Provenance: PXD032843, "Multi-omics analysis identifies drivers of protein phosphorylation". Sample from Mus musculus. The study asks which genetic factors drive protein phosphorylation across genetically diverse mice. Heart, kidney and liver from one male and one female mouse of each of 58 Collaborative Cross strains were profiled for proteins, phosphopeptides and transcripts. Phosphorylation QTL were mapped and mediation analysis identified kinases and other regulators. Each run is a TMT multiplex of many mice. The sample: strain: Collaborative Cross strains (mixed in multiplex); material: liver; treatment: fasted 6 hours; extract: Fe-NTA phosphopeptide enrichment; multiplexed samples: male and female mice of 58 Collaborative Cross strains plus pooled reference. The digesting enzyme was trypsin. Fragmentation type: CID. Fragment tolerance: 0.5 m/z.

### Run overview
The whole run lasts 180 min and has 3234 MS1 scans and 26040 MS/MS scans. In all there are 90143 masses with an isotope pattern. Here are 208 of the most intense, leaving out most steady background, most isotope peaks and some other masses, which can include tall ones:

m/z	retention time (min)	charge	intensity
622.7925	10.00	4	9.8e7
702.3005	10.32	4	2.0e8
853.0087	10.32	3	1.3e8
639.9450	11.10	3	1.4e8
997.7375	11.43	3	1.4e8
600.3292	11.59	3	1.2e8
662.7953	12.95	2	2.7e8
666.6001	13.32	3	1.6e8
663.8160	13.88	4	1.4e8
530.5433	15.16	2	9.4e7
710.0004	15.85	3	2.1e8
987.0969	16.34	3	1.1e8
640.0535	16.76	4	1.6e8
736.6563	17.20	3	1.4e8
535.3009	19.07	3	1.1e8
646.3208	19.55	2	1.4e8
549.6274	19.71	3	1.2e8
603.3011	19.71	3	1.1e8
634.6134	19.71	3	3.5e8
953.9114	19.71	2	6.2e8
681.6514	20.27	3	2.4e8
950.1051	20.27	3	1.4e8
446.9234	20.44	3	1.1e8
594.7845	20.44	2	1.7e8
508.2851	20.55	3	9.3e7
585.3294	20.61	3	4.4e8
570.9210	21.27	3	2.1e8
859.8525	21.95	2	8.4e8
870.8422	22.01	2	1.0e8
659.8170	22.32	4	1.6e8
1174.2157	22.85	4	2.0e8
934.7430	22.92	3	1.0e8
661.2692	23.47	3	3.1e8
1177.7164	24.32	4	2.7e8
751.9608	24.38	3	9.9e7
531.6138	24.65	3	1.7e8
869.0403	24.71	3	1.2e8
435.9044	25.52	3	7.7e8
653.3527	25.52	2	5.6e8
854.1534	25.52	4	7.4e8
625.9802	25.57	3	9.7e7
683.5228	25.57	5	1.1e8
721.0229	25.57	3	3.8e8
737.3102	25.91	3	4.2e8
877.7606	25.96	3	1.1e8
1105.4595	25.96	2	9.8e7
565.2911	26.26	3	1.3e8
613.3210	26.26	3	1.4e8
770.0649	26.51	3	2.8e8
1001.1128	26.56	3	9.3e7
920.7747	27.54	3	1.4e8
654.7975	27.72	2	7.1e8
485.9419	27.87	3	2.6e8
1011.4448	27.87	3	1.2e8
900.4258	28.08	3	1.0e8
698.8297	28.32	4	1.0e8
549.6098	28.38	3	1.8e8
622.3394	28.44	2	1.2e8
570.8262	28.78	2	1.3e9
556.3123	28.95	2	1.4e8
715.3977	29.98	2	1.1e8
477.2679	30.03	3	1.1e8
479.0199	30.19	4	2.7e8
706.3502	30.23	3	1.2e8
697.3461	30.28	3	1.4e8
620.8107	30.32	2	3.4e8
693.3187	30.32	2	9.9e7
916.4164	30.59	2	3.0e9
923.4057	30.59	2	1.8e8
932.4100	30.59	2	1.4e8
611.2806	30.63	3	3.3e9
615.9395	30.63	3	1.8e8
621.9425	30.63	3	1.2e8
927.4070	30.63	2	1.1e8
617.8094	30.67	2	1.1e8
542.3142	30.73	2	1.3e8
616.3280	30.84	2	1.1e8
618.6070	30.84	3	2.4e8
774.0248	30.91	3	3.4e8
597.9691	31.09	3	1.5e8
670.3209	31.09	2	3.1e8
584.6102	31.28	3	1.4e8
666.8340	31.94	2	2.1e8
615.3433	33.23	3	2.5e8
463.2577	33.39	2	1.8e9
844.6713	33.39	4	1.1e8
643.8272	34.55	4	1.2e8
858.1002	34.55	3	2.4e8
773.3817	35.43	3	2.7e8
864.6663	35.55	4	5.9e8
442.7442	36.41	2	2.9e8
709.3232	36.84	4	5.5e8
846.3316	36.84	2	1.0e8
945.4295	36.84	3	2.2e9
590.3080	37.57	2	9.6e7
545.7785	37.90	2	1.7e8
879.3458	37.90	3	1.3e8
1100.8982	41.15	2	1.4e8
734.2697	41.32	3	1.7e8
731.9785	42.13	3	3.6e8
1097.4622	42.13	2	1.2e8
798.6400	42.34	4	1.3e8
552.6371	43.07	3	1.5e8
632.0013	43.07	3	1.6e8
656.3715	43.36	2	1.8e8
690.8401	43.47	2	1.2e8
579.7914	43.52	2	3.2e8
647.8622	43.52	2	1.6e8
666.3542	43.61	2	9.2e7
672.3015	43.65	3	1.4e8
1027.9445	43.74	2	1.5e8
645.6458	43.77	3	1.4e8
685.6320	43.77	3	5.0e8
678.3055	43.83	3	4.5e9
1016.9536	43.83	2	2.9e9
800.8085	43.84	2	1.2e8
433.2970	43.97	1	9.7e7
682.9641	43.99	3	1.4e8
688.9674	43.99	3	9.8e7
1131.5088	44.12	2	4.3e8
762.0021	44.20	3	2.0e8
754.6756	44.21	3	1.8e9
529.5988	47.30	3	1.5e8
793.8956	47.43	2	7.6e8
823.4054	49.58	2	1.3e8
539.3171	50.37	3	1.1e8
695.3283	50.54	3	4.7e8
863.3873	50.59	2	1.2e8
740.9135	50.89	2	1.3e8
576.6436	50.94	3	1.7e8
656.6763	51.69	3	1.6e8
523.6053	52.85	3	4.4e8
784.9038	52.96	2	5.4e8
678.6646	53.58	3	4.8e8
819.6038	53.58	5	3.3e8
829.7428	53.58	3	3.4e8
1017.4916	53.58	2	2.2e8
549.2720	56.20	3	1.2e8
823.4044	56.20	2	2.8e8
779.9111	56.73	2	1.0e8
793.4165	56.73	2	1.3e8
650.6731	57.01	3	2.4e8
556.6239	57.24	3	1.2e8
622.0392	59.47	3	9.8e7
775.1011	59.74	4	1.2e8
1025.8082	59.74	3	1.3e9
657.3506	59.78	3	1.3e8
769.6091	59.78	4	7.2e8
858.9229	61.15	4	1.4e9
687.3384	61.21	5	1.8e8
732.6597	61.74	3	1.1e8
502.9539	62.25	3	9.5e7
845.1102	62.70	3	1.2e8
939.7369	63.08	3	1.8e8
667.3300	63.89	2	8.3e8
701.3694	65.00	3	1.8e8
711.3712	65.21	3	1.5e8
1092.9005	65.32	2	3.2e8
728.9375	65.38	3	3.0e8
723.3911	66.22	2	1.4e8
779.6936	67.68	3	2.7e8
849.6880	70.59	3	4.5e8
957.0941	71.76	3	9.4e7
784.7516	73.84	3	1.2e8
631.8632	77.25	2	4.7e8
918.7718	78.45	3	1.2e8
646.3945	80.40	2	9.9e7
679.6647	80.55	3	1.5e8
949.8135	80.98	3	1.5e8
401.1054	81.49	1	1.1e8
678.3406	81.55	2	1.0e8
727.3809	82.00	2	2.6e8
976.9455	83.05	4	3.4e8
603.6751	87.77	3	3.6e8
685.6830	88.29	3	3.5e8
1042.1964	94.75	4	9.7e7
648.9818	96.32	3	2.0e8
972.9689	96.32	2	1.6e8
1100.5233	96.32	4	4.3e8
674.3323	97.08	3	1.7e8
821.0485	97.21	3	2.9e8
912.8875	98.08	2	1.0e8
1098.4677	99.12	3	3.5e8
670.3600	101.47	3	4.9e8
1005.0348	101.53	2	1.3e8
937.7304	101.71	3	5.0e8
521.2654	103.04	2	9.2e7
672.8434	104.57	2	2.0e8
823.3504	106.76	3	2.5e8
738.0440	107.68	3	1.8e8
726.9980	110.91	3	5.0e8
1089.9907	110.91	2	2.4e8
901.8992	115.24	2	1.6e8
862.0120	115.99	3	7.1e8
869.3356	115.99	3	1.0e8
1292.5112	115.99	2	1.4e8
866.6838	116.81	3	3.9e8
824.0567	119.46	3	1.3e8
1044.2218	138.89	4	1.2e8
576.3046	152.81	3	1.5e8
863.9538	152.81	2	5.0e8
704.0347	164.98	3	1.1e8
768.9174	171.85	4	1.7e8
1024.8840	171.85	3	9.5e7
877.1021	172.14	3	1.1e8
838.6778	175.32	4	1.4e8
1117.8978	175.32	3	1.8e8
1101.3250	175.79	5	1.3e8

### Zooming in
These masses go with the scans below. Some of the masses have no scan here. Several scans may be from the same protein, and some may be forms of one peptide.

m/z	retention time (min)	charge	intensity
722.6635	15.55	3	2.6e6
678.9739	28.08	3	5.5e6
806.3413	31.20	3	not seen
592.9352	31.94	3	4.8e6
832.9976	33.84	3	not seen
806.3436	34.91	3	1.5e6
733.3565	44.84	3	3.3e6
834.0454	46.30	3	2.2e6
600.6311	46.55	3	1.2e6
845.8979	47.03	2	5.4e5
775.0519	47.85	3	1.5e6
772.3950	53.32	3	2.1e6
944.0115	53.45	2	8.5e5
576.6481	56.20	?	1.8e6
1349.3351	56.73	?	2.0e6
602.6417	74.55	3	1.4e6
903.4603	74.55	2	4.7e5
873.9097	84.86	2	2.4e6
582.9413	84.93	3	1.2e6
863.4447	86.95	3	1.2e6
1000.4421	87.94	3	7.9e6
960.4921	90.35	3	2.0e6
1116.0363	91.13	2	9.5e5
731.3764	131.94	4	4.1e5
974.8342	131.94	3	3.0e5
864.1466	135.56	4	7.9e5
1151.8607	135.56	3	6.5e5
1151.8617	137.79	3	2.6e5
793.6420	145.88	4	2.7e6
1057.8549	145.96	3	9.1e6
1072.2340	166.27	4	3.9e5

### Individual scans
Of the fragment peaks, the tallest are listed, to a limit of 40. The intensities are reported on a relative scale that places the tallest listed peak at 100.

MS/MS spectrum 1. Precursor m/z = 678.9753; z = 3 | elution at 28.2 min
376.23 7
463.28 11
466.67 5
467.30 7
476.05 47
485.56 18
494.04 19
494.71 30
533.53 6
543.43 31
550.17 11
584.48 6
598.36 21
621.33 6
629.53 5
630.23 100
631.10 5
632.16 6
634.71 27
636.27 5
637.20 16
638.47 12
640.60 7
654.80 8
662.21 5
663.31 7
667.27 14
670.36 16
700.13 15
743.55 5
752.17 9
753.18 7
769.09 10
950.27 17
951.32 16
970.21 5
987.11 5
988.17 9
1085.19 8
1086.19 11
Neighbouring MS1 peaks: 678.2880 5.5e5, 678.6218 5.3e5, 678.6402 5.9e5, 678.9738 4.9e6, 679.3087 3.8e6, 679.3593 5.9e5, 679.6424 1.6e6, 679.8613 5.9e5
Marked peaks:
463.28: y2 +SK(tmt)
550.17: y3 +S
637.20: y4 +S
752.17: y5 +D
950.27: y7 +PT
476.05: y7++
970.21: b6
485.56: b6++
1085.19: b7 +D
543.43: b7++
700.13: b10++ +PTD
466.67: y7-H2O++
494.04: b7-H3PO4++
Suggested sequence: (tmt)-SSS(ph)HDFDPTDSSSK(tmt)
Confidence in the match: 0.40
Other possibilities: (tmt)-SS(ph)SHDFDPTDSSSK(tmt) (prob. 0.35); (tmt)-S(ph)SSHDFDPTDSSSK(tmt) (prob. 0.25)

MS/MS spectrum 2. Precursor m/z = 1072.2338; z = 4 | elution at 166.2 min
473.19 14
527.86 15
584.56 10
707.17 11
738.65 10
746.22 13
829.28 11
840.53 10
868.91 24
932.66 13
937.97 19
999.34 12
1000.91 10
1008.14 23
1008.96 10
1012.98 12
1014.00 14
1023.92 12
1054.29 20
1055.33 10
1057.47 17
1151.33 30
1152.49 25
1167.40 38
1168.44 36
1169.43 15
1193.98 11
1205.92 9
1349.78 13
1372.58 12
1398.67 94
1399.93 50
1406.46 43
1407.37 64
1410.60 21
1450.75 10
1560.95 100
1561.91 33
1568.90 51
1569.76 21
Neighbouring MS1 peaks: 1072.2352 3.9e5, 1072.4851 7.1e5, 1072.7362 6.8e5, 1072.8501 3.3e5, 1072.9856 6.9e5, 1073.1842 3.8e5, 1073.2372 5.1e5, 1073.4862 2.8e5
Marked peaks:
1349.78: y26++
1193.98: y34+++
707.17: b4
1054.29: b7 +M(ox)EA
527.86: b7++
1167.40: b8 +L
1372.58: b24-H2O++
932.66: y19-H3PO4++ or y27+++
1008.14: y29+++ or y30-H3PO4+++
1055.33: b7 13C
Suggested sequence: (tmt)-QSDFM(ox)EALPQVPGSFMEGQLLGPGS(ph)PSHGAADC(cam)GGC(cam)LR
Confidence in the match: 0.40
Other possibilities: (tmt)-QSDFM(ox)EALPQVPGSFMEGQLLGPGSPS(ph)HGAADC(cam)GGC(cam)LR (prob. 0.15)

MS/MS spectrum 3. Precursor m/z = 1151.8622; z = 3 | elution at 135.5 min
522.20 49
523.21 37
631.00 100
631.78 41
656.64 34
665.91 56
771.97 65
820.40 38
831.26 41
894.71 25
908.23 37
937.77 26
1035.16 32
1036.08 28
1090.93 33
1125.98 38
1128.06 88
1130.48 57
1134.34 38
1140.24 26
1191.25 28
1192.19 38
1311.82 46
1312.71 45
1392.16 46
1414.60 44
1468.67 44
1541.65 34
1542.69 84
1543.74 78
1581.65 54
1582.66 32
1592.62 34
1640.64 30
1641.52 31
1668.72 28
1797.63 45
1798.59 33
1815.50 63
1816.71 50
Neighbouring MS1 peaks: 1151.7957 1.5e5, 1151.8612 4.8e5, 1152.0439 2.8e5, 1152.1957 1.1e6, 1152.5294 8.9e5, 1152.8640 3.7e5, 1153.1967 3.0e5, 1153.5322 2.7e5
Marked peaks:
522.20: y4
1035.16: y9
631.00: y12++ +PGA
1542.69: y14 +DS(ph)
820.40: y15++ +P
937.77: y17++ +SF
1311.82: y24++
831.26: b6
908.23: b15++
1640.64: b29++
1191.25: y22-H3PO4++ or b10
1543.74: y14 13C
Suggested sequence: (tmt)-GGEATWSGSEFEISFPDS(ph)PGAQAQADHLPR
Confidence in the match: 0.90

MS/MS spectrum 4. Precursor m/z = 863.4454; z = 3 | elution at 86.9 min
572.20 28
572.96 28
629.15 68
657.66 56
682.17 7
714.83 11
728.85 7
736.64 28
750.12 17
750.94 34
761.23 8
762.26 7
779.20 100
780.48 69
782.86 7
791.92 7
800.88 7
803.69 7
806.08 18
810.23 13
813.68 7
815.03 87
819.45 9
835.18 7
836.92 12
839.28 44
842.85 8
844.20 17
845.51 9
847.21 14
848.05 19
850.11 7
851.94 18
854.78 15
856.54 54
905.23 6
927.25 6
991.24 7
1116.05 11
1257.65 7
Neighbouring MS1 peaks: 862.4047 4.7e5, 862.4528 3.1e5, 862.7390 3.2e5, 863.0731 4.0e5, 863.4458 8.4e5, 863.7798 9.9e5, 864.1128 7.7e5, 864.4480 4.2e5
Marked peaks:
682.17: y6
779.20: y7 +P
572.20: b7++
629.15: b8++ +I
657.66: b9++ +G
815.03: b11++ +WE
1116.05: b16++
806.08: b11-H2O++
856.54: b12-H3PO4++
905.23: b13-H3PO4++
Suggested sequence: (tmt)-K(tmt)GSPVSEIGWET(ph)PPPESPR
Confidence in the match: 0.98

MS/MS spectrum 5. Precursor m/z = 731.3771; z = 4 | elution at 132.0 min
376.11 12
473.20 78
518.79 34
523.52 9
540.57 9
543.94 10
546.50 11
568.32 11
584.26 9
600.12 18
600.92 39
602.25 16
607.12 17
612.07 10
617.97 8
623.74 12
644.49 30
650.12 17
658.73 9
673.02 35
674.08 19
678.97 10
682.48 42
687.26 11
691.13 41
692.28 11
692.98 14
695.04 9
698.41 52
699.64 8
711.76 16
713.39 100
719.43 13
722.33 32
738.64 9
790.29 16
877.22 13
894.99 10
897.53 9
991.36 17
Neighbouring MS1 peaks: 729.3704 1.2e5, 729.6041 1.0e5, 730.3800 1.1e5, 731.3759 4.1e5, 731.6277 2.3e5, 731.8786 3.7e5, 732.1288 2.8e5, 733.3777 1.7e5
Marked peaks:
691.13: y5
790.29: y6 +V
877.22: y7 +S
991.36: y8 +N
894.99: y15++
644.49: b15+++
682.48: b16+++ +N
518.79: b8-H3PO4++
623.74: b10-H3PO4++
673.02: b10++ or y5-H2O
Suggested sequence: (tmt)-GRPEQLGS(ph)PLHSSYLNSVFQLQR
Confidence in the match: 0.98

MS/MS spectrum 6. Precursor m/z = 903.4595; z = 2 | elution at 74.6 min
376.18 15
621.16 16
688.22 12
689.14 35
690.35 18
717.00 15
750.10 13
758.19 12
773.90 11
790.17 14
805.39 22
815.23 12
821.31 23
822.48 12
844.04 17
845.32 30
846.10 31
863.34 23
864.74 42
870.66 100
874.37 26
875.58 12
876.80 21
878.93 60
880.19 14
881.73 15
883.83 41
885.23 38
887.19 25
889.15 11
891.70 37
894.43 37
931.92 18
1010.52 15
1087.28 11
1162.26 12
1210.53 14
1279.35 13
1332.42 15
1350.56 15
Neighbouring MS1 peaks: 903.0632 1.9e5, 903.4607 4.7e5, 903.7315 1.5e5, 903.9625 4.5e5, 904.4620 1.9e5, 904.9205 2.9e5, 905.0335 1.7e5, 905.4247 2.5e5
Marked peaks:
376.18: y1 +K(tmt)
621.16: y4 +SSA
750.10: y5 +E
821.31: y6 +A
1210.53: y9 +FLE
689.14: y10++ +S(ph)
1350.56: y11-H3PO4
758.19: b5-H3PO4
887.19: b6-H3PO4
1087.28: b8-H3PO4
1332.42: b11-H3PO4
894.43: precursor-H2O++
822.48: y6 13C
Suggested sequence: (tmt)-QAS(ph)FLEAESSAK(tmt)
Confidence in the match: 0.99

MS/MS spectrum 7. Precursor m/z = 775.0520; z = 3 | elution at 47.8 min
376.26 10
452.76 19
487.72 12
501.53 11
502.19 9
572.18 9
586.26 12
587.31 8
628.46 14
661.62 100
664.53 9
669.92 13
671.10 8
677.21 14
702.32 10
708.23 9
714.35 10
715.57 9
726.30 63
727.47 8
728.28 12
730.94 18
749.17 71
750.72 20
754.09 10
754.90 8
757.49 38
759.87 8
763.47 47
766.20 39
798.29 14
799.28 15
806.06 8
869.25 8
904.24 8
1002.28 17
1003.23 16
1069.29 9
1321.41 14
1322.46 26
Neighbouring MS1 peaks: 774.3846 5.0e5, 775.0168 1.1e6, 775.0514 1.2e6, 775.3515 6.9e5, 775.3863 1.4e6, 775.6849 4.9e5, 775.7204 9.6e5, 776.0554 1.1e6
Marked peaks:
586.26: y6
798.29: y8 +PD
1321.41: y14
661.62: y14++
759.87: y16++ +PV
806.06: b6
1002.28: b8 +PV
628.46: b11++ +PGV
728.28: b13++ +AQ
763.47: b14++ +A
708.23: b6-H3PO4
714.35: b14-H3PO4++
501.53: b8++ or b9-H3PO4++
Suggested sequence: (tmt)-GS(ph)GTGHPVPGVAQAPDSPAGVR
Confidence in the match: 0.55
Other possibilities: (tmt)-GSGT(ph)GHPVPGVAQAPDSPAGVR (prob. 0.35)

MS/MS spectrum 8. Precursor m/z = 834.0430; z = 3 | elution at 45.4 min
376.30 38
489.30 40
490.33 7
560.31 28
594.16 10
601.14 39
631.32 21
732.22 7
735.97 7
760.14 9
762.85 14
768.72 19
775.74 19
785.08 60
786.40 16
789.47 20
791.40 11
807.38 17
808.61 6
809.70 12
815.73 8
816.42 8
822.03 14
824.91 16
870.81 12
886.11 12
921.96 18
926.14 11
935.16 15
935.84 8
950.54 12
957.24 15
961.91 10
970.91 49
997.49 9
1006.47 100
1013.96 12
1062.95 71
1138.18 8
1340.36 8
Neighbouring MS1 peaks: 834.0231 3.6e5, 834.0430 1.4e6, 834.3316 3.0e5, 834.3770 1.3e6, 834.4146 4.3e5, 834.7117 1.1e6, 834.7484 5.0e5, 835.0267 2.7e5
Marked peaks:
376.30: y1 +K(tmt)
489.30: y2 +L
560.31: y3 +A
631.32: y4 +A
760.14: y5 +E
950.54: y16++
601.14: b3 +(tmt)-DQQ
785.08: b5 +PS
1138.18: b8 +GS(ph)E
870.81: b14++
935.16: b15++ +E
970.91: b16++ +A
1006.47: b17++ +A
1062.95: b18++ +L
768.72: b12-H2O++
786.40: b13-H3PO4++
822.03: b14-H3PO4++
921.96: b16-H3PO4++
961.91: b16-H2O++
957.24: b17-H3PO4++
997.49: b17-H2O++
1013.96: b18-H3PO4++
490.33: y2 13C
Suggested sequence: (tmt)-DQQPSGS(ph)EGEDDDAEAALK(tmt)
Confidence in the match: 0.80
Other possibilities: (tmt)-DQQPS(ph)GSEGEDDDAEAALK(tmt) (prob. 0.15)

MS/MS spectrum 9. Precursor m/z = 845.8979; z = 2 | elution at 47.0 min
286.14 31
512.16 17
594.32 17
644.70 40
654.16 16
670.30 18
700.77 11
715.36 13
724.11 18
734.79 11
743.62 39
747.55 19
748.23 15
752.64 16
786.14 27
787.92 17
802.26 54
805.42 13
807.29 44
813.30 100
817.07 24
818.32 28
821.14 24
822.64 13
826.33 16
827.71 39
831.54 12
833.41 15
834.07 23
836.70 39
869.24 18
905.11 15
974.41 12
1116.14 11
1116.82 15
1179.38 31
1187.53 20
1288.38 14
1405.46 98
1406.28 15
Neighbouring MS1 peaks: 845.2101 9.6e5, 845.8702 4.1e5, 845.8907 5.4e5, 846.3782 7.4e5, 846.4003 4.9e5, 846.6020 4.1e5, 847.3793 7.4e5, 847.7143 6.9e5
Marked peaks:
286.14: y3 +PGL
512.16: y5 +PE
724.11: y7 +PD
905.11: y8 +T(ph)
715.36: b5
786.14: b6 +A
1179.38: b9 +T(ph)PD
1405.46: b11 +PE
807.29: y8-H3PO4
869.24: b7-H3PO4
836.70: precursor-H2O++
1406.28: b11 13C
Suggested sequence: (tmt)-ASQAQAT(ph)PDPEPGL
Confidence in the match: 0.90

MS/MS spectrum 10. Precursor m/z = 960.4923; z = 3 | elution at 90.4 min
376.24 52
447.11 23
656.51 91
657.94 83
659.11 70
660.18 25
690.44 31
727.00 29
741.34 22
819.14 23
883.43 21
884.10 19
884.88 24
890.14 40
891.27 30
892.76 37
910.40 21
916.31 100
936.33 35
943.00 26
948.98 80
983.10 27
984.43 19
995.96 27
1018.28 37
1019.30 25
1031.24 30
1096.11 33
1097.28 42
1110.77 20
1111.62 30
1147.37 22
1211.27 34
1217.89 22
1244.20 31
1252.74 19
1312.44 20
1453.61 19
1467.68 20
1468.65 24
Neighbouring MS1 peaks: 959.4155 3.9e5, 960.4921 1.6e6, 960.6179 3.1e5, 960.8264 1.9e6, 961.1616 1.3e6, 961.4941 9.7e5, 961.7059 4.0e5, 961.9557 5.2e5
Marked peaks:
376.24: y1 +K(tmt)
447.11: y2 +A
819.14: y5 +ENE
890.14: y6 +A
1018.28: y7 +Q
657.94: y10++ +PAQ
741.34: y11++ +S(ph)
892.76: y14++ +NTS
948.98: y15++ +L
1110.77: y18++ +PQV
884.10: b7
983.10: b8 +V
656.51: b11++ +LNT
995.96: b17++
1031.24: b18++ +A
1252.74: b22++
883.43: y14-H2O++
1097.28: y19-H3PO4++
1467.68: b13-H3PO4
690.44: y4 or b12-H2O++
1019.30: y7 13C
Suggested sequence: (tmt)-LGSTAPQVLNTSS(ph)PAQQAENEAK(tmt)
Confidence in the match: 0.85
Other possibilities: (tmt)-LGSTAPQVLNTS(ph)SPAQQAENEAK(tmt) (prob. 0.10)

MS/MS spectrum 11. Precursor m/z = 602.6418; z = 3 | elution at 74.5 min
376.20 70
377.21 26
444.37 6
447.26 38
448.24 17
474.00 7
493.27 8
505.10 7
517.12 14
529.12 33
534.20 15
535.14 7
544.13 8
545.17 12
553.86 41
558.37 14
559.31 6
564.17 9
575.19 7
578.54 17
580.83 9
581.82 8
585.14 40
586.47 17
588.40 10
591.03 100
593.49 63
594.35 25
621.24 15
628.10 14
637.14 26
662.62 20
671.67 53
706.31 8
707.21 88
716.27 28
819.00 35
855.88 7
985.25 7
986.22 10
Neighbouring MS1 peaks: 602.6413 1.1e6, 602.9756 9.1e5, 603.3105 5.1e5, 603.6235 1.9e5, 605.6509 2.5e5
Marked peaks:
376.20: y1 +K(tmt)
447.26: y2 +A
534.20: y3 +S
621.24: y4 +S
985.25: b6
493.27: b6++
529.12: b7++ +A
593.49: b8++ +E
637.14: b9++ +S
444.37: b6-H3PO4++
544.13: b8-H3PO4++
377.21: y1 13C
535.14: y3 13C
Suggested sequence: (tmt)-QAS(ph)FLEAESSAK(tmt)
Confidence in the match: 0.90

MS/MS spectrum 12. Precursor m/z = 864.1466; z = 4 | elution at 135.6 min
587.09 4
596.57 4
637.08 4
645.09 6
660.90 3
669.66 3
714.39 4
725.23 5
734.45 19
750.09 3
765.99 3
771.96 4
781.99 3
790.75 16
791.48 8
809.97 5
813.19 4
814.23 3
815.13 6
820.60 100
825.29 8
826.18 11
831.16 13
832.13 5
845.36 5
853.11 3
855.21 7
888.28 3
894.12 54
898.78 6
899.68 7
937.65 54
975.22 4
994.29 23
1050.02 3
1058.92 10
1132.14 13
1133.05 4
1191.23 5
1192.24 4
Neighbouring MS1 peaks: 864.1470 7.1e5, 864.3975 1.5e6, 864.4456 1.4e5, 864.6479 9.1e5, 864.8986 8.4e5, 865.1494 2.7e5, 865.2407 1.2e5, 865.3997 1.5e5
Same neutral mass as scan 3, in a different charge state and at about the same time. Recurring here: that scan's b6, y15++ and y17++.
Marked peaks:
637.08: y5
820.60: y15++
894.12: y16++ +F
937.65: y17++ +S
1058.92: y19++ +EI
1132.14: y20++ +F
645.09: b5
831.16: b6 +W
975.22: b8 +SG
734.45: b12++
790.75: b13++ +I
888.28: y17-H3PO4++
994.29: y18++ or y27+++
832.13: b6 13C
Suggested sequence: (tmt)-GGEATWSGSEFEISFPDS(ph)PGAQAQADHLPR
Confidence in the match: 0.90

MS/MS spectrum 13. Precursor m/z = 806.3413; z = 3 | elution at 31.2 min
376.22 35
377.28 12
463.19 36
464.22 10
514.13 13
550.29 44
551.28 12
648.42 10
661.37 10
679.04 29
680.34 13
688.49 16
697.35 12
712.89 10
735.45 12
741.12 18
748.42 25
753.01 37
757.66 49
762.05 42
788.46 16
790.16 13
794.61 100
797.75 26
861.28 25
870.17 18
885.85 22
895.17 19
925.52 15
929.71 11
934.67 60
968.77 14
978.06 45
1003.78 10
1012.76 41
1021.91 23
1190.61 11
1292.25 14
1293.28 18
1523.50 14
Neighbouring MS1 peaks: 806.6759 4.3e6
Marked peaks:
376.22: y1 +K(tmt)
463.19: y2 +S
550.29: y3 +S
1292.25: b9
697.35: b10++ +T
762.05: b11++ +E
934.67: b14++ +SEE
978.06: b15++ +S
661.37: y4-H2O
648.42: b10-H3PO4++
712.89: b11-H3PO4++
753.01: b11-H2O++
885.85: b14-H3PO4++
925.52: b14-H2O++
968.77: b15-H2O++
377.28: y1 13C
464.22: y2 13C
551.28: y3 13C
Suggested sequence: (tmt)-AESC(cam)GS(ph)FDETESEESSK(tmt)
Confidence in the match: 0.45
Other possibilities: (tmt)-AES(ph)C(cam)GSFDETESEESSK(tmt) (prob. 0.40)

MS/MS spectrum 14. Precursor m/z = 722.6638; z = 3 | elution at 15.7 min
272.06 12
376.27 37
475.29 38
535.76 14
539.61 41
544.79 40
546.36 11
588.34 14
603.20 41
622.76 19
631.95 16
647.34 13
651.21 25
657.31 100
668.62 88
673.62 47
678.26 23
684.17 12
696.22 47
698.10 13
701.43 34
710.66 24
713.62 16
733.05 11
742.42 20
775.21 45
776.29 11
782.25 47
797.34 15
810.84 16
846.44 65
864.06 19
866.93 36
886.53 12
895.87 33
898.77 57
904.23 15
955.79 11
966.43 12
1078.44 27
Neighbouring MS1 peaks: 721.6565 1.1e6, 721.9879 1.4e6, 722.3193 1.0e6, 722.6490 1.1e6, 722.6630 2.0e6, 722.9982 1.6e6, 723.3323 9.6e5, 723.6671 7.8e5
Marked peaks:
376.27: y1 +K(tmt)
475.29: y2 +V
546.36: y3 +A
603.20: y4 +G
775.21: y6 +GD
544.79: y9++ +PSE
1078.44: b7
588.34: b8++ +P
631.95: b9++ +S
696.22: b10++ +E
782.25: b12++ +GD
810.84: b13++ +G
846.44: b14++ +A
895.87: b15++ +V
886.53: y7-H2O
535.76: y9-H2O++
622.76: b9-H2O++
647.34: b10-H3PO4++
797.34: b14-H3PO4++
539.61: b7++ or b8-H3PO4++
904.23: y15++ or y7
776.29: y6 13C
Suggested sequence: (tmt)-EAHS(ph)DDNPSEGDGAVK(tmt)
Confidence in the match: 0.99

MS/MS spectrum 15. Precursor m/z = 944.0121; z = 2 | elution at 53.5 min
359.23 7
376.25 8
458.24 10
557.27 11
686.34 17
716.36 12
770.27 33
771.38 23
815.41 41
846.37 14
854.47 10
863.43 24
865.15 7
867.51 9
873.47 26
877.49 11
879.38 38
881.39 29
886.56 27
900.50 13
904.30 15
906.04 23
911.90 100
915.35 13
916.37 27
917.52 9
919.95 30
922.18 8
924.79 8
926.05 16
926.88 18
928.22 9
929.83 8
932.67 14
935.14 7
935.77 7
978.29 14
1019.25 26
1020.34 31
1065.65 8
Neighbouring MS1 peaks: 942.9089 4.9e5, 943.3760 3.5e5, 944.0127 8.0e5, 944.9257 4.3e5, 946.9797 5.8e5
Marked peaks:
376.25: y1 +K(tmt)
770.27: y5
1065.65: y8 +GAS(ph)
879.38: b6
932.67: b7-H2O
935.14: precursor-H2O++
Suggested sequence: (tmt)-ELPRPGAS(ph)PPAEK(tmt)
Confidence in the match: 0.80
Other possibilities: (tmt)-EVS(ph)SPGGSSGK(tmt)K(tmt) (prob. 0.05)

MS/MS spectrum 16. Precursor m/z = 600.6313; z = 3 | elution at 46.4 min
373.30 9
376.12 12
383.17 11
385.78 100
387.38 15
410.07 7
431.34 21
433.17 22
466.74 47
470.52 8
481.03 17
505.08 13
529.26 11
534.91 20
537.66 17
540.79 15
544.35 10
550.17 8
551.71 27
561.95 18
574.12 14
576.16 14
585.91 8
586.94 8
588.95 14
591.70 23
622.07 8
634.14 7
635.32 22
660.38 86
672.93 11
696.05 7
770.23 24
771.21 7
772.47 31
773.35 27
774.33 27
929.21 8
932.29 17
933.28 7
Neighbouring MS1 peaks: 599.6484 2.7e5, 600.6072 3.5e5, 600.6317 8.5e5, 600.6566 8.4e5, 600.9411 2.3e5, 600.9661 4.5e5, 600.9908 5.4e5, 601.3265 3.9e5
Marked peaks:
376.12: y1 +K(tmt)
505.08: y2 +E
576.16: y3 +A
770.23: y5 +PP
385.78: y5++
540.79: y9++
660.38: y12++ +PAA
696.05: y13++ +A
410.07: b3 +(ac)-S(ph)EA
481.03: b4 +A
622.07: b7-H3PO4
431.34: b10-H3PO4++
932.29: b11-H3PO4
466.74: b11-H3PO4++
550.17: a5
771.21: y5 13C
933.28: b11-H3PO4 13C
Suggested sequence: (ac)-S(ph)EAAPAAPAAAPPAEK(tmt)
Confidence in the match: 0.99

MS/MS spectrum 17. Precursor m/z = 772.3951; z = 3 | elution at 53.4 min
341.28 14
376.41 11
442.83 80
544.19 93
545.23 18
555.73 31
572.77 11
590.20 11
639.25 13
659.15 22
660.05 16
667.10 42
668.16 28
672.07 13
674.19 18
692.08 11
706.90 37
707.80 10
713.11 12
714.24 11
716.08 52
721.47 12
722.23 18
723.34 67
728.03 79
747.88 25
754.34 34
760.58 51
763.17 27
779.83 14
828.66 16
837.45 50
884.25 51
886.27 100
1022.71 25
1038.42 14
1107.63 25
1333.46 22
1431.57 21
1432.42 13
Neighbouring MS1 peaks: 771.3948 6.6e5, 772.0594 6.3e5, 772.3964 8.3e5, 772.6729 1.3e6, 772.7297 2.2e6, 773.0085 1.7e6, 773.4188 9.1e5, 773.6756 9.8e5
Marked peaks:
544.19: y3 +PAK(tmt)
659.15: y4 +D
884.25: y6 +PQ
442.83: y6++
555.73: y8++ +PE
639.25: y9++ +S(ph)
1038.42: b8
1431.57: b11 +S(ph)PE
828.66: b13++ +PQ
886.27: b14++ +D
590.20: y9-H3PO4++
723.34: y11-H2O++
1333.46: b11-H3PO4
667.10: b11-H3PO4++
779.83: b13-H3PO4++
837.45: b14-H3PO4++
716.08: b11++ or b12-H3PO4++
545.23: y3 13C
1432.42: b11 13C
Suggested sequence: (tmt)-HLSTPSSVS(ph)PEPQDPAK(tmt)
Confidence in the match: 0.90

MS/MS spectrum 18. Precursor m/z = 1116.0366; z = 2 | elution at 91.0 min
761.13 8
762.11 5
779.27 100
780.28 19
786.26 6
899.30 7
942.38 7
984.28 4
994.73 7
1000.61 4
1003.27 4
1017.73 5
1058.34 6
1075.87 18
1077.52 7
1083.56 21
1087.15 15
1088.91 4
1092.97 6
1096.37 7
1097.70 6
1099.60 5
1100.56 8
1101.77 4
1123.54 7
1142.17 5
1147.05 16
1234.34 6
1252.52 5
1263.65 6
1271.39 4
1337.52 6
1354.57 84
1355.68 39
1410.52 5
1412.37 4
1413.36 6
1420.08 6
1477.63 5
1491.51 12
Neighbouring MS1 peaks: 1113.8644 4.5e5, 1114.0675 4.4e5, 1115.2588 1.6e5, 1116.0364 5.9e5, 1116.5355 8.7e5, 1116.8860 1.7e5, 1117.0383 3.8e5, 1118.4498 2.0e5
Marked peaks:
779.27: y7
786.26: b6
899.30: b7 +I
1271.39: b10 +GWE
942.38: y8-H2O
1234.34: y11-H3PO4
1354.57: b11-H3PO4
780.28: y7 13C
1355.68: b11-H3PO4 13C
Suggested sequence: (tmt)-GSPVSEIGWET(ph)PPPESPR
Confidence in the match: 0.70
Other possibilities: (tmt)-GSPVSEIGWETPPPES(ph)PR (prob. 0.15)

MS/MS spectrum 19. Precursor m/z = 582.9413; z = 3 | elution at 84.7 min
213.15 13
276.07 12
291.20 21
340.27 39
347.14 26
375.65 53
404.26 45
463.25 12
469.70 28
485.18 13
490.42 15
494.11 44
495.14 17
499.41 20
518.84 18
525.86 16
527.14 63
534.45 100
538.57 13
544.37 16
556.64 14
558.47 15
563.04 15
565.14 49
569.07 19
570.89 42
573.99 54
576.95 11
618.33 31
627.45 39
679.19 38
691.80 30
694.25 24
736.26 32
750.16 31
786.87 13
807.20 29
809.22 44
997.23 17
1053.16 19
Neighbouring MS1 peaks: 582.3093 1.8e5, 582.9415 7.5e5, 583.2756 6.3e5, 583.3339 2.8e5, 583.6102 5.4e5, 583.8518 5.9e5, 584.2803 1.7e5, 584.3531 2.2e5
Marked peaks:
276.07: y2 +TR
347.14: y3 +A
494.11: y4 +F
694.25: y6 +LS
809.22: y7 +D
997.23: y9 +GM
499.41: y9++
679.19: b4
750.16: b5 +A
375.65: b5++
807.20: b6 +G
469.70: b7++ +M
1053.16: b8 +D
527.14: b8++
627.45: b10++ +LS
736.26: b12++ +FA
786.87: b13++ +T
618.33: b10-H2O++
691.80: b11-H2O++
291.20: y5++ or b4-H3PO4++
534.45: y10++ or b9-H3PO4++
576.95: precursor-H2O+++
495.14: y4 13C
Suggested sequence: (tmt)-GS(ph)PQAGMDLSFATR
Confidence in the match: 0.99

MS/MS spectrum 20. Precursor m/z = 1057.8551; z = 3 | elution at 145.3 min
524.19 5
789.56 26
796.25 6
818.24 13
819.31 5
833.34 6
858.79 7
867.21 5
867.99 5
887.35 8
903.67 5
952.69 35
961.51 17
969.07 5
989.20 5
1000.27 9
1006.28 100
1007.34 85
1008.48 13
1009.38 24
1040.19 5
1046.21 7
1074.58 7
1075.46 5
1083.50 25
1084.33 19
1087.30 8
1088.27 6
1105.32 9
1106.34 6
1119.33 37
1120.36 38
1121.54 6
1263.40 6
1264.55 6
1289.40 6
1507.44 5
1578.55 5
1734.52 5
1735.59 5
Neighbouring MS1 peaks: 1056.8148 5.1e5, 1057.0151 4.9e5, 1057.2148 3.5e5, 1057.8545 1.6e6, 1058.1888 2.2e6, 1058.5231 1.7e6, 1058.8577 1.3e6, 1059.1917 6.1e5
Marked peaks:
796.25: y7
1006.28: y9 +PL
1119.33: y10 +L
1507.44: y14
818.24: b6
1105.32: b9 +SSL
1263.40: b11 +SA
1083.50: b20++
989.20: y9-NH3
524.19: b4-H3PO4
887.35: b7-H2O
1087.30: b9-H2O
1734.52: b16-NH3
867.21: b16-H2O++
961.51: b18-H2O++
1074.58: b20-H2O++
789.56: b14++ or y15-NH3++
819.31: b6 13C
1088.27: b9-H2O 13C
1106.34: b9 13C
1735.59: b16-NH3 13C
Suggested sequence: (tmt)-APGS(ph)PVSSLSADQASSSTLLPLNSGEFSR
Confidence in the match: 0.85

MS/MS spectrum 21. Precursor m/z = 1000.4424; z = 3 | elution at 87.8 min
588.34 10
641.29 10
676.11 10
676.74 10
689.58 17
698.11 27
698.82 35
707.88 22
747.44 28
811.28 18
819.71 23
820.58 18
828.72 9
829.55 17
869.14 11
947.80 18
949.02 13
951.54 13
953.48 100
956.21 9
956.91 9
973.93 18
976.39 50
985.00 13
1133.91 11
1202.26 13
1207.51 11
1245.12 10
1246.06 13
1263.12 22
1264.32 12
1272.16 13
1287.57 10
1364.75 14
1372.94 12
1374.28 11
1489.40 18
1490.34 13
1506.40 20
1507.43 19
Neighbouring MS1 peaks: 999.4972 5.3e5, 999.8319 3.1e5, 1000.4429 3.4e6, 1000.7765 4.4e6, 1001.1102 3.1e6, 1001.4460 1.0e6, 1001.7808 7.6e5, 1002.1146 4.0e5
Marked peaks:
1263.12: y10
1506.40: y12 +QD
1202.26: y19++
869.14: b12++
698.82: b10-H3PO4++
819.71: b12-H3PO4++
689.58: y11++ or b9++
747.44: b10++ or y6
811.28: y13++ or b11++
1264.32: y10 13C
1507.43: y12 13C
Suggested sequence: (tmt)-VTS(ph)FRDLIHDQDEEEEEEEGQR
Confidence in the match: 0.60
Other possibilities: (tmt)-VT(ph)SFRDLIHDQDEEEEEEEGQR (prob. 0.30)

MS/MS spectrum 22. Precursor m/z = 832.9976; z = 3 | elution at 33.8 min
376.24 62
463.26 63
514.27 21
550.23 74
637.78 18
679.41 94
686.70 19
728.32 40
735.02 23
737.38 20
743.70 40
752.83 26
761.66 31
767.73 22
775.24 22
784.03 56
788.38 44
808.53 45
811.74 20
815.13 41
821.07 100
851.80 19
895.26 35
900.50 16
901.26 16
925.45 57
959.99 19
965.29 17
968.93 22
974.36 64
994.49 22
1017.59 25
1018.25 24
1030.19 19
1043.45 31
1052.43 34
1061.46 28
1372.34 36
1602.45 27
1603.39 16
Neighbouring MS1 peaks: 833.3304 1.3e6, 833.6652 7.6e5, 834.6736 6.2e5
Marked peaks:
376.24: y1 +K(tmt)
463.26: y2 +S
550.23: y3 +S
679.41: y4 +E
808.53: y5 +E
895.26: y6 +S
1372.34: b9
686.70: b9++
737.38: b10++ +T
1602.45: b11 +E
974.36: b14++ +SEE
1017.59: b15++ +S
1061.46: b16++ +S
1030.19: b7-H3PO4
637.78: b9-H3PO4++
728.32: b10-H2O++
752.83: b11-H3PO4++
925.45: b14-H3PO4++
965.29: b14-H2O++
968.93: b15-H3PO4++
1052.43: b16-H2O++
1603.39: b11 13C
Suggested sequence: (tmt)-AES(ph)C(cam)GS(ph)FDETESEESSK(tmt)
Confidence in the match: 0.95

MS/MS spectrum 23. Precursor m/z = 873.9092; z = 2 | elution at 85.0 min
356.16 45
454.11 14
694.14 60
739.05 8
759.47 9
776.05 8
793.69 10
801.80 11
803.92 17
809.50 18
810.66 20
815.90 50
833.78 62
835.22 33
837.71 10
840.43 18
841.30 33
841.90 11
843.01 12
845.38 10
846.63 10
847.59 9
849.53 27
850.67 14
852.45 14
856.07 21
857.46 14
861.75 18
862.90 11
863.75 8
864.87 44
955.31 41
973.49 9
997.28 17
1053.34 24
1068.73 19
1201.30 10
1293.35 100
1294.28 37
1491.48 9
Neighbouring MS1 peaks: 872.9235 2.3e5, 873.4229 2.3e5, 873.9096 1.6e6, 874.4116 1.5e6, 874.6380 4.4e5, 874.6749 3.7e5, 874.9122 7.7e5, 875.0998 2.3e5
Same neutral mass as scan 19, in a different charge state and at about the same time. Recurring here: that scan's b8, y6, y7 and y9.
Marked peaks:
694.14: y6
809.50: y7 +D
997.28: y9 +GM
1293.35: y12 +PQA
454.11: b2 +(tmt)-GS(ph)
1053.34: b8
356.16: b2-H3PO4
840.43: b7-H3PO4
955.31: b8-H3PO4
864.87: precursor-H2O++
1294.28: y12 13C
Suggested sequence: (tmt)-GS(ph)PQAGMDLSFATR
Confidence in the match: 0.90

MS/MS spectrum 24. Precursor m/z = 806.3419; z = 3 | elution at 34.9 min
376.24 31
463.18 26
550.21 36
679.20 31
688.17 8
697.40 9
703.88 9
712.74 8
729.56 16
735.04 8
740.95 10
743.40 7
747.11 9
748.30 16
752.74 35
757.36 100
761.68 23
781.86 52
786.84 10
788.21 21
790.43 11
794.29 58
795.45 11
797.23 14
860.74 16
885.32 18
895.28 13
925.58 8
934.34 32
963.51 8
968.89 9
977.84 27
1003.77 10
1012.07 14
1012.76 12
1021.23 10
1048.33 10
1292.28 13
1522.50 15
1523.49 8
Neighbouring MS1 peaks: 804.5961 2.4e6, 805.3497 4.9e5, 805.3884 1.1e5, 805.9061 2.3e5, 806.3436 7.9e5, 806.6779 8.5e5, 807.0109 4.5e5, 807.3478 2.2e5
Against scan 22, this peptide measures about 79.97 Da lighter. The peaks in common include that scan's y1, y2, y3, y4 and y6. Shifted by that mass, divided by the ion's charge: scan 22's b9 to 1292.28, b10++ to 697.40, b11 to 1522.50, b14++ to 934.34, b15++ to 977.84.
Marked peaks:
376.24: y1 +K(tmt)
463.18: y2 +S
550.21: y3 +S
679.20: y4 +E
895.28: y6 +SE
757.36: b4
1048.33: b7 +GSF
1292.28: b9 +DE
697.40: b10++ +T
1522.50: b11 +E
761.68: b11++
934.34: b14++ +SEE
977.84: b15++ +S
1021.23: b16++ +S
790.43: y5-H2O
688.17: b10-H2O++
712.74: b11-H3PO4++
752.74: b11-H2O++
860.74: b13-H2O++
885.32: b14-H3PO4++
968.89: b15-H2O++
1523.49: b11 13C
Suggested sequence: (tmt)-AES(ph)C(cam)GSFDETESEESSK(tmt)
Confidence in the match: 0.55
Other possibilities: (tmt)-AESC(cam)GS(ph)FDETESEESSK(tmt) (prob. 0.45)

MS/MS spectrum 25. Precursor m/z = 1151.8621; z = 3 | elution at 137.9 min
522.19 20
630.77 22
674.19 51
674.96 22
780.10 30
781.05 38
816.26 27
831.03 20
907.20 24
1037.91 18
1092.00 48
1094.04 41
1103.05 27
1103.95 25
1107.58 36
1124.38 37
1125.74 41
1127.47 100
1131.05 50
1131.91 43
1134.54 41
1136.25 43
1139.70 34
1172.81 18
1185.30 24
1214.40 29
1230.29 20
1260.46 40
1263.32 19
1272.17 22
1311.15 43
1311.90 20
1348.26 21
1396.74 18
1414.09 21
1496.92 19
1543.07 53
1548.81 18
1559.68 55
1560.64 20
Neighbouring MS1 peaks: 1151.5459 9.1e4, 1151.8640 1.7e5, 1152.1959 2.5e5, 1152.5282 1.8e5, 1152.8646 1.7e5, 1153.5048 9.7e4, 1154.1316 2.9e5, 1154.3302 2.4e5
Marked peaks:
522.19: y4
907.20: y8
1260.46: y12
674.19: y13++ +S
1559.68: y15 +PD
780.10: y15++
1092.00: y20++
1272.17: y24++
1124.38: b9-H2O
1125.74: b20-H3PO4++
1543.07: b28-H3PO4++
1560.64: y15 13C
Suggested sequence: (tmt)-GGEAT(ph)WSGSEFEISFPDSPGAQAQADHLPR
Confidence in the match: 0.25
Other possibilities: (tmt)-GGEATWS(ph)GSEFEISFPDSPGAQAQADHLPR (prob. 0.20); (tmt)-GGEATWSGS(ph)EFEISFPDSPGAQAQADHLPR (prob. 0.10); (tmt)-GGEATWSGSEFEIS(ph)FPDSPGAQAQADHLPR (prob. 0.05)

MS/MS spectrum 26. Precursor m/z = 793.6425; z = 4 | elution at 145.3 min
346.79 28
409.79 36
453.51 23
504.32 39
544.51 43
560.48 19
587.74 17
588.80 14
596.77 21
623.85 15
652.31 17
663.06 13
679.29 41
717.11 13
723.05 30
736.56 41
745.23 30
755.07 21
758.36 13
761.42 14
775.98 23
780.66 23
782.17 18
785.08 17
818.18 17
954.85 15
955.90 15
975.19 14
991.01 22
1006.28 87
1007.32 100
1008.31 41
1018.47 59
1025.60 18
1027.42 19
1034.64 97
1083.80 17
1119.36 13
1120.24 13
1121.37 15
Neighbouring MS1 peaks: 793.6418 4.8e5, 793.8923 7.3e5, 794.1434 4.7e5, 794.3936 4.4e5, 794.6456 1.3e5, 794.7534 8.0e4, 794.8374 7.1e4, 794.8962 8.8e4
Marked peaks:
1006.28: y9
1119.36: y10 +L
560.48: y10++
954.85: y18++
1027.42: b19++
1083.80: b20++ +L
780.66: b14-H2O++
Suggested sequence: (tmt)-APGS(ph)PVSSLSADQASSSTLLPLNSGEFSR
Confidence in the match: 0.50

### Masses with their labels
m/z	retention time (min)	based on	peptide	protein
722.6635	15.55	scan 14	(tmt)-EAHS(ph)DDNPSEGDGAVK(tmt)	Arhgef12
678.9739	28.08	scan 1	(tmt)-SSS(ph)HDFDPTDSSSK(tmt) (site uncertain)	Arhgef12
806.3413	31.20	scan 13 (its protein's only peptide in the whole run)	(tmt)-AESC(cam)GS(ph)FDETESEESSK(tmt) (site uncertain)	Snx24 (rests on one peptide)
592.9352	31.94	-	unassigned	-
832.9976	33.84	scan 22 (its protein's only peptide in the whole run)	(tmt)-AES(ph)C(cam)GS(ph)FDETESEESSK(tmt)	Snx24 (rests on one peptide)
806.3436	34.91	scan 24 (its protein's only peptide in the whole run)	(tmt)-AES(ph)C(cam)GSFDETESEESSK(tmt) (site uncertain)	Snx24 (rests on one peptide)
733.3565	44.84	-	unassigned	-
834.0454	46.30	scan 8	(tmt)-DQQPSGS(ph)EGEDDDAEAALK(tmt) (site uncertain)	Thumpd1
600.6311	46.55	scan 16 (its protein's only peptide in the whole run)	(ac)-S(ph)EAAPAAPAAAPPAEK(tmt)	H1-2 (rests on one peptide)
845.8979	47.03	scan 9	(tmt)-ASQAQAT(ph)PDPEPGL	Gorasp1
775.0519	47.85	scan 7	(tmt)-GS(ph)GTGHPVPGVAQAPDSPAGVR (site uncertain)	Sntb1
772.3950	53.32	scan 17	(tmt)-HLSTPSSVS(ph)PEPQDPAK(tmt)	Arhgef12
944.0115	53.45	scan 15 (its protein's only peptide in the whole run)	(tmt)-ELPRPGAS(ph)PPAEK(tmt) (uncertain)	Gch1, if the peptide is right (rests on one peptide)
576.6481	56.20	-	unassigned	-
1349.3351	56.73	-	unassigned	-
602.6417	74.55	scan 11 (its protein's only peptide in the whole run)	(tmt)-QAS(ph)FLEAESSAK(tmt)	Rin2 (rests on one peptide)
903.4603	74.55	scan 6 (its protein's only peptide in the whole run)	(tmt)-QAS(ph)FLEAESSAK(tmt)	Rin2 (rests on one peptide)
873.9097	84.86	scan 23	(tmt)-GS(ph)PQAGMDLSFATR	Sntb1
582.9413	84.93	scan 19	(tmt)-GS(ph)PQAGMDLSFATR	Sntb1
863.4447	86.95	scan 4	(tmt)-K(tmt)GSPVSEIGWET(ph)PPPESPR	Sntb1
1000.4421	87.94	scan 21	(tmt)-VTS(ph)FRDLIHDQDEEEEEEEGQR (site uncertain)	Nsfl1c
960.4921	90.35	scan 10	(tmt)-LGSTAPQVLNTSS(ph)PAQQAENEAK(tmt) (site uncertain)	Nsfl1c
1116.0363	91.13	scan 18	(tmt)-GSPVSEIGWET(ph)PPPESPR (site uncertain)	Sntb1
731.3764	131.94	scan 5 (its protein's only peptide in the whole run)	(tmt)-GRPEQLGS(ph)PLHSSYLNSVFQLQR	Zcchc24 (rests on one peptide)
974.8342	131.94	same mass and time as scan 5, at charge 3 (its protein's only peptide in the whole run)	(tmt)-GRPEQLGS(ph)PLHSSYLNSVFQLQR	Zcchc24 (rests on one peptide)
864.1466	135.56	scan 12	(tmt)-GGEATWSGSEFEISFPDS(ph)PGAQAQADHLPR	Gorasp1
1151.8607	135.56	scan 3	(tmt)-GGEATWSGSEFEISFPDS(ph)PGAQAQADHLPR	Gorasp1
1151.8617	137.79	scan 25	(tmt)-GGEAT(ph)WSGSEFEISFPDSPGAQAQADHLPR (only a guess)	Gorasp1, if the peptide is right
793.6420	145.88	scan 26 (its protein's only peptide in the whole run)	(tmt)-APGS(ph)PVSSLSADQASSSTLLPLNSGEFSR (only a guess)	Aspscr1, if the peptide is right (rests on one peptide)
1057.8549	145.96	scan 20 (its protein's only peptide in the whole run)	(tmt)-APGS(ph)PVSSLSADQASSSTLLPLNSGEFSR	Aspscr1 (rests on one peptide)
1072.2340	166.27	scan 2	(tmt)-QSDFM(ox)EALPQVPGSFMEGQLLGPGS(ph)PSHGAADC(cam)GGC(cam)LR (only a guess)	Gorasp1, if the peptide is right

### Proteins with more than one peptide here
- Scans 1, 14 and 17: 3 peptides of Rho guanine nucleotide exchange factor 12 (Arhgef12, Q8R4H2). These scans cover residues 39-52, 629-645 and 1386-1401 of its 1543 residues.
- Scans 3, 9 and 12: 2 peptides of Golgi reassembly-stacking protein 1 (Gorasp1, Q91X51). These scans cover residues 359-388 and 433-446 of its 446 residues. Scans 2 and 25 may belong here too.
- Scans 4, 7, 18, 19 and 23: 4 peptides of Beta-1-syntrophin (Sntb1, Q99L88). These scans cover residues 70-91, 202-220 and 387-400 of its 537 residues.
- Scans 10 and 21: 2 peptides of NSFL1 cofactor p47 (Nsfl1c, Q9CZ44). These scans cover residues 72-93 and 260-282 of its 370 residues.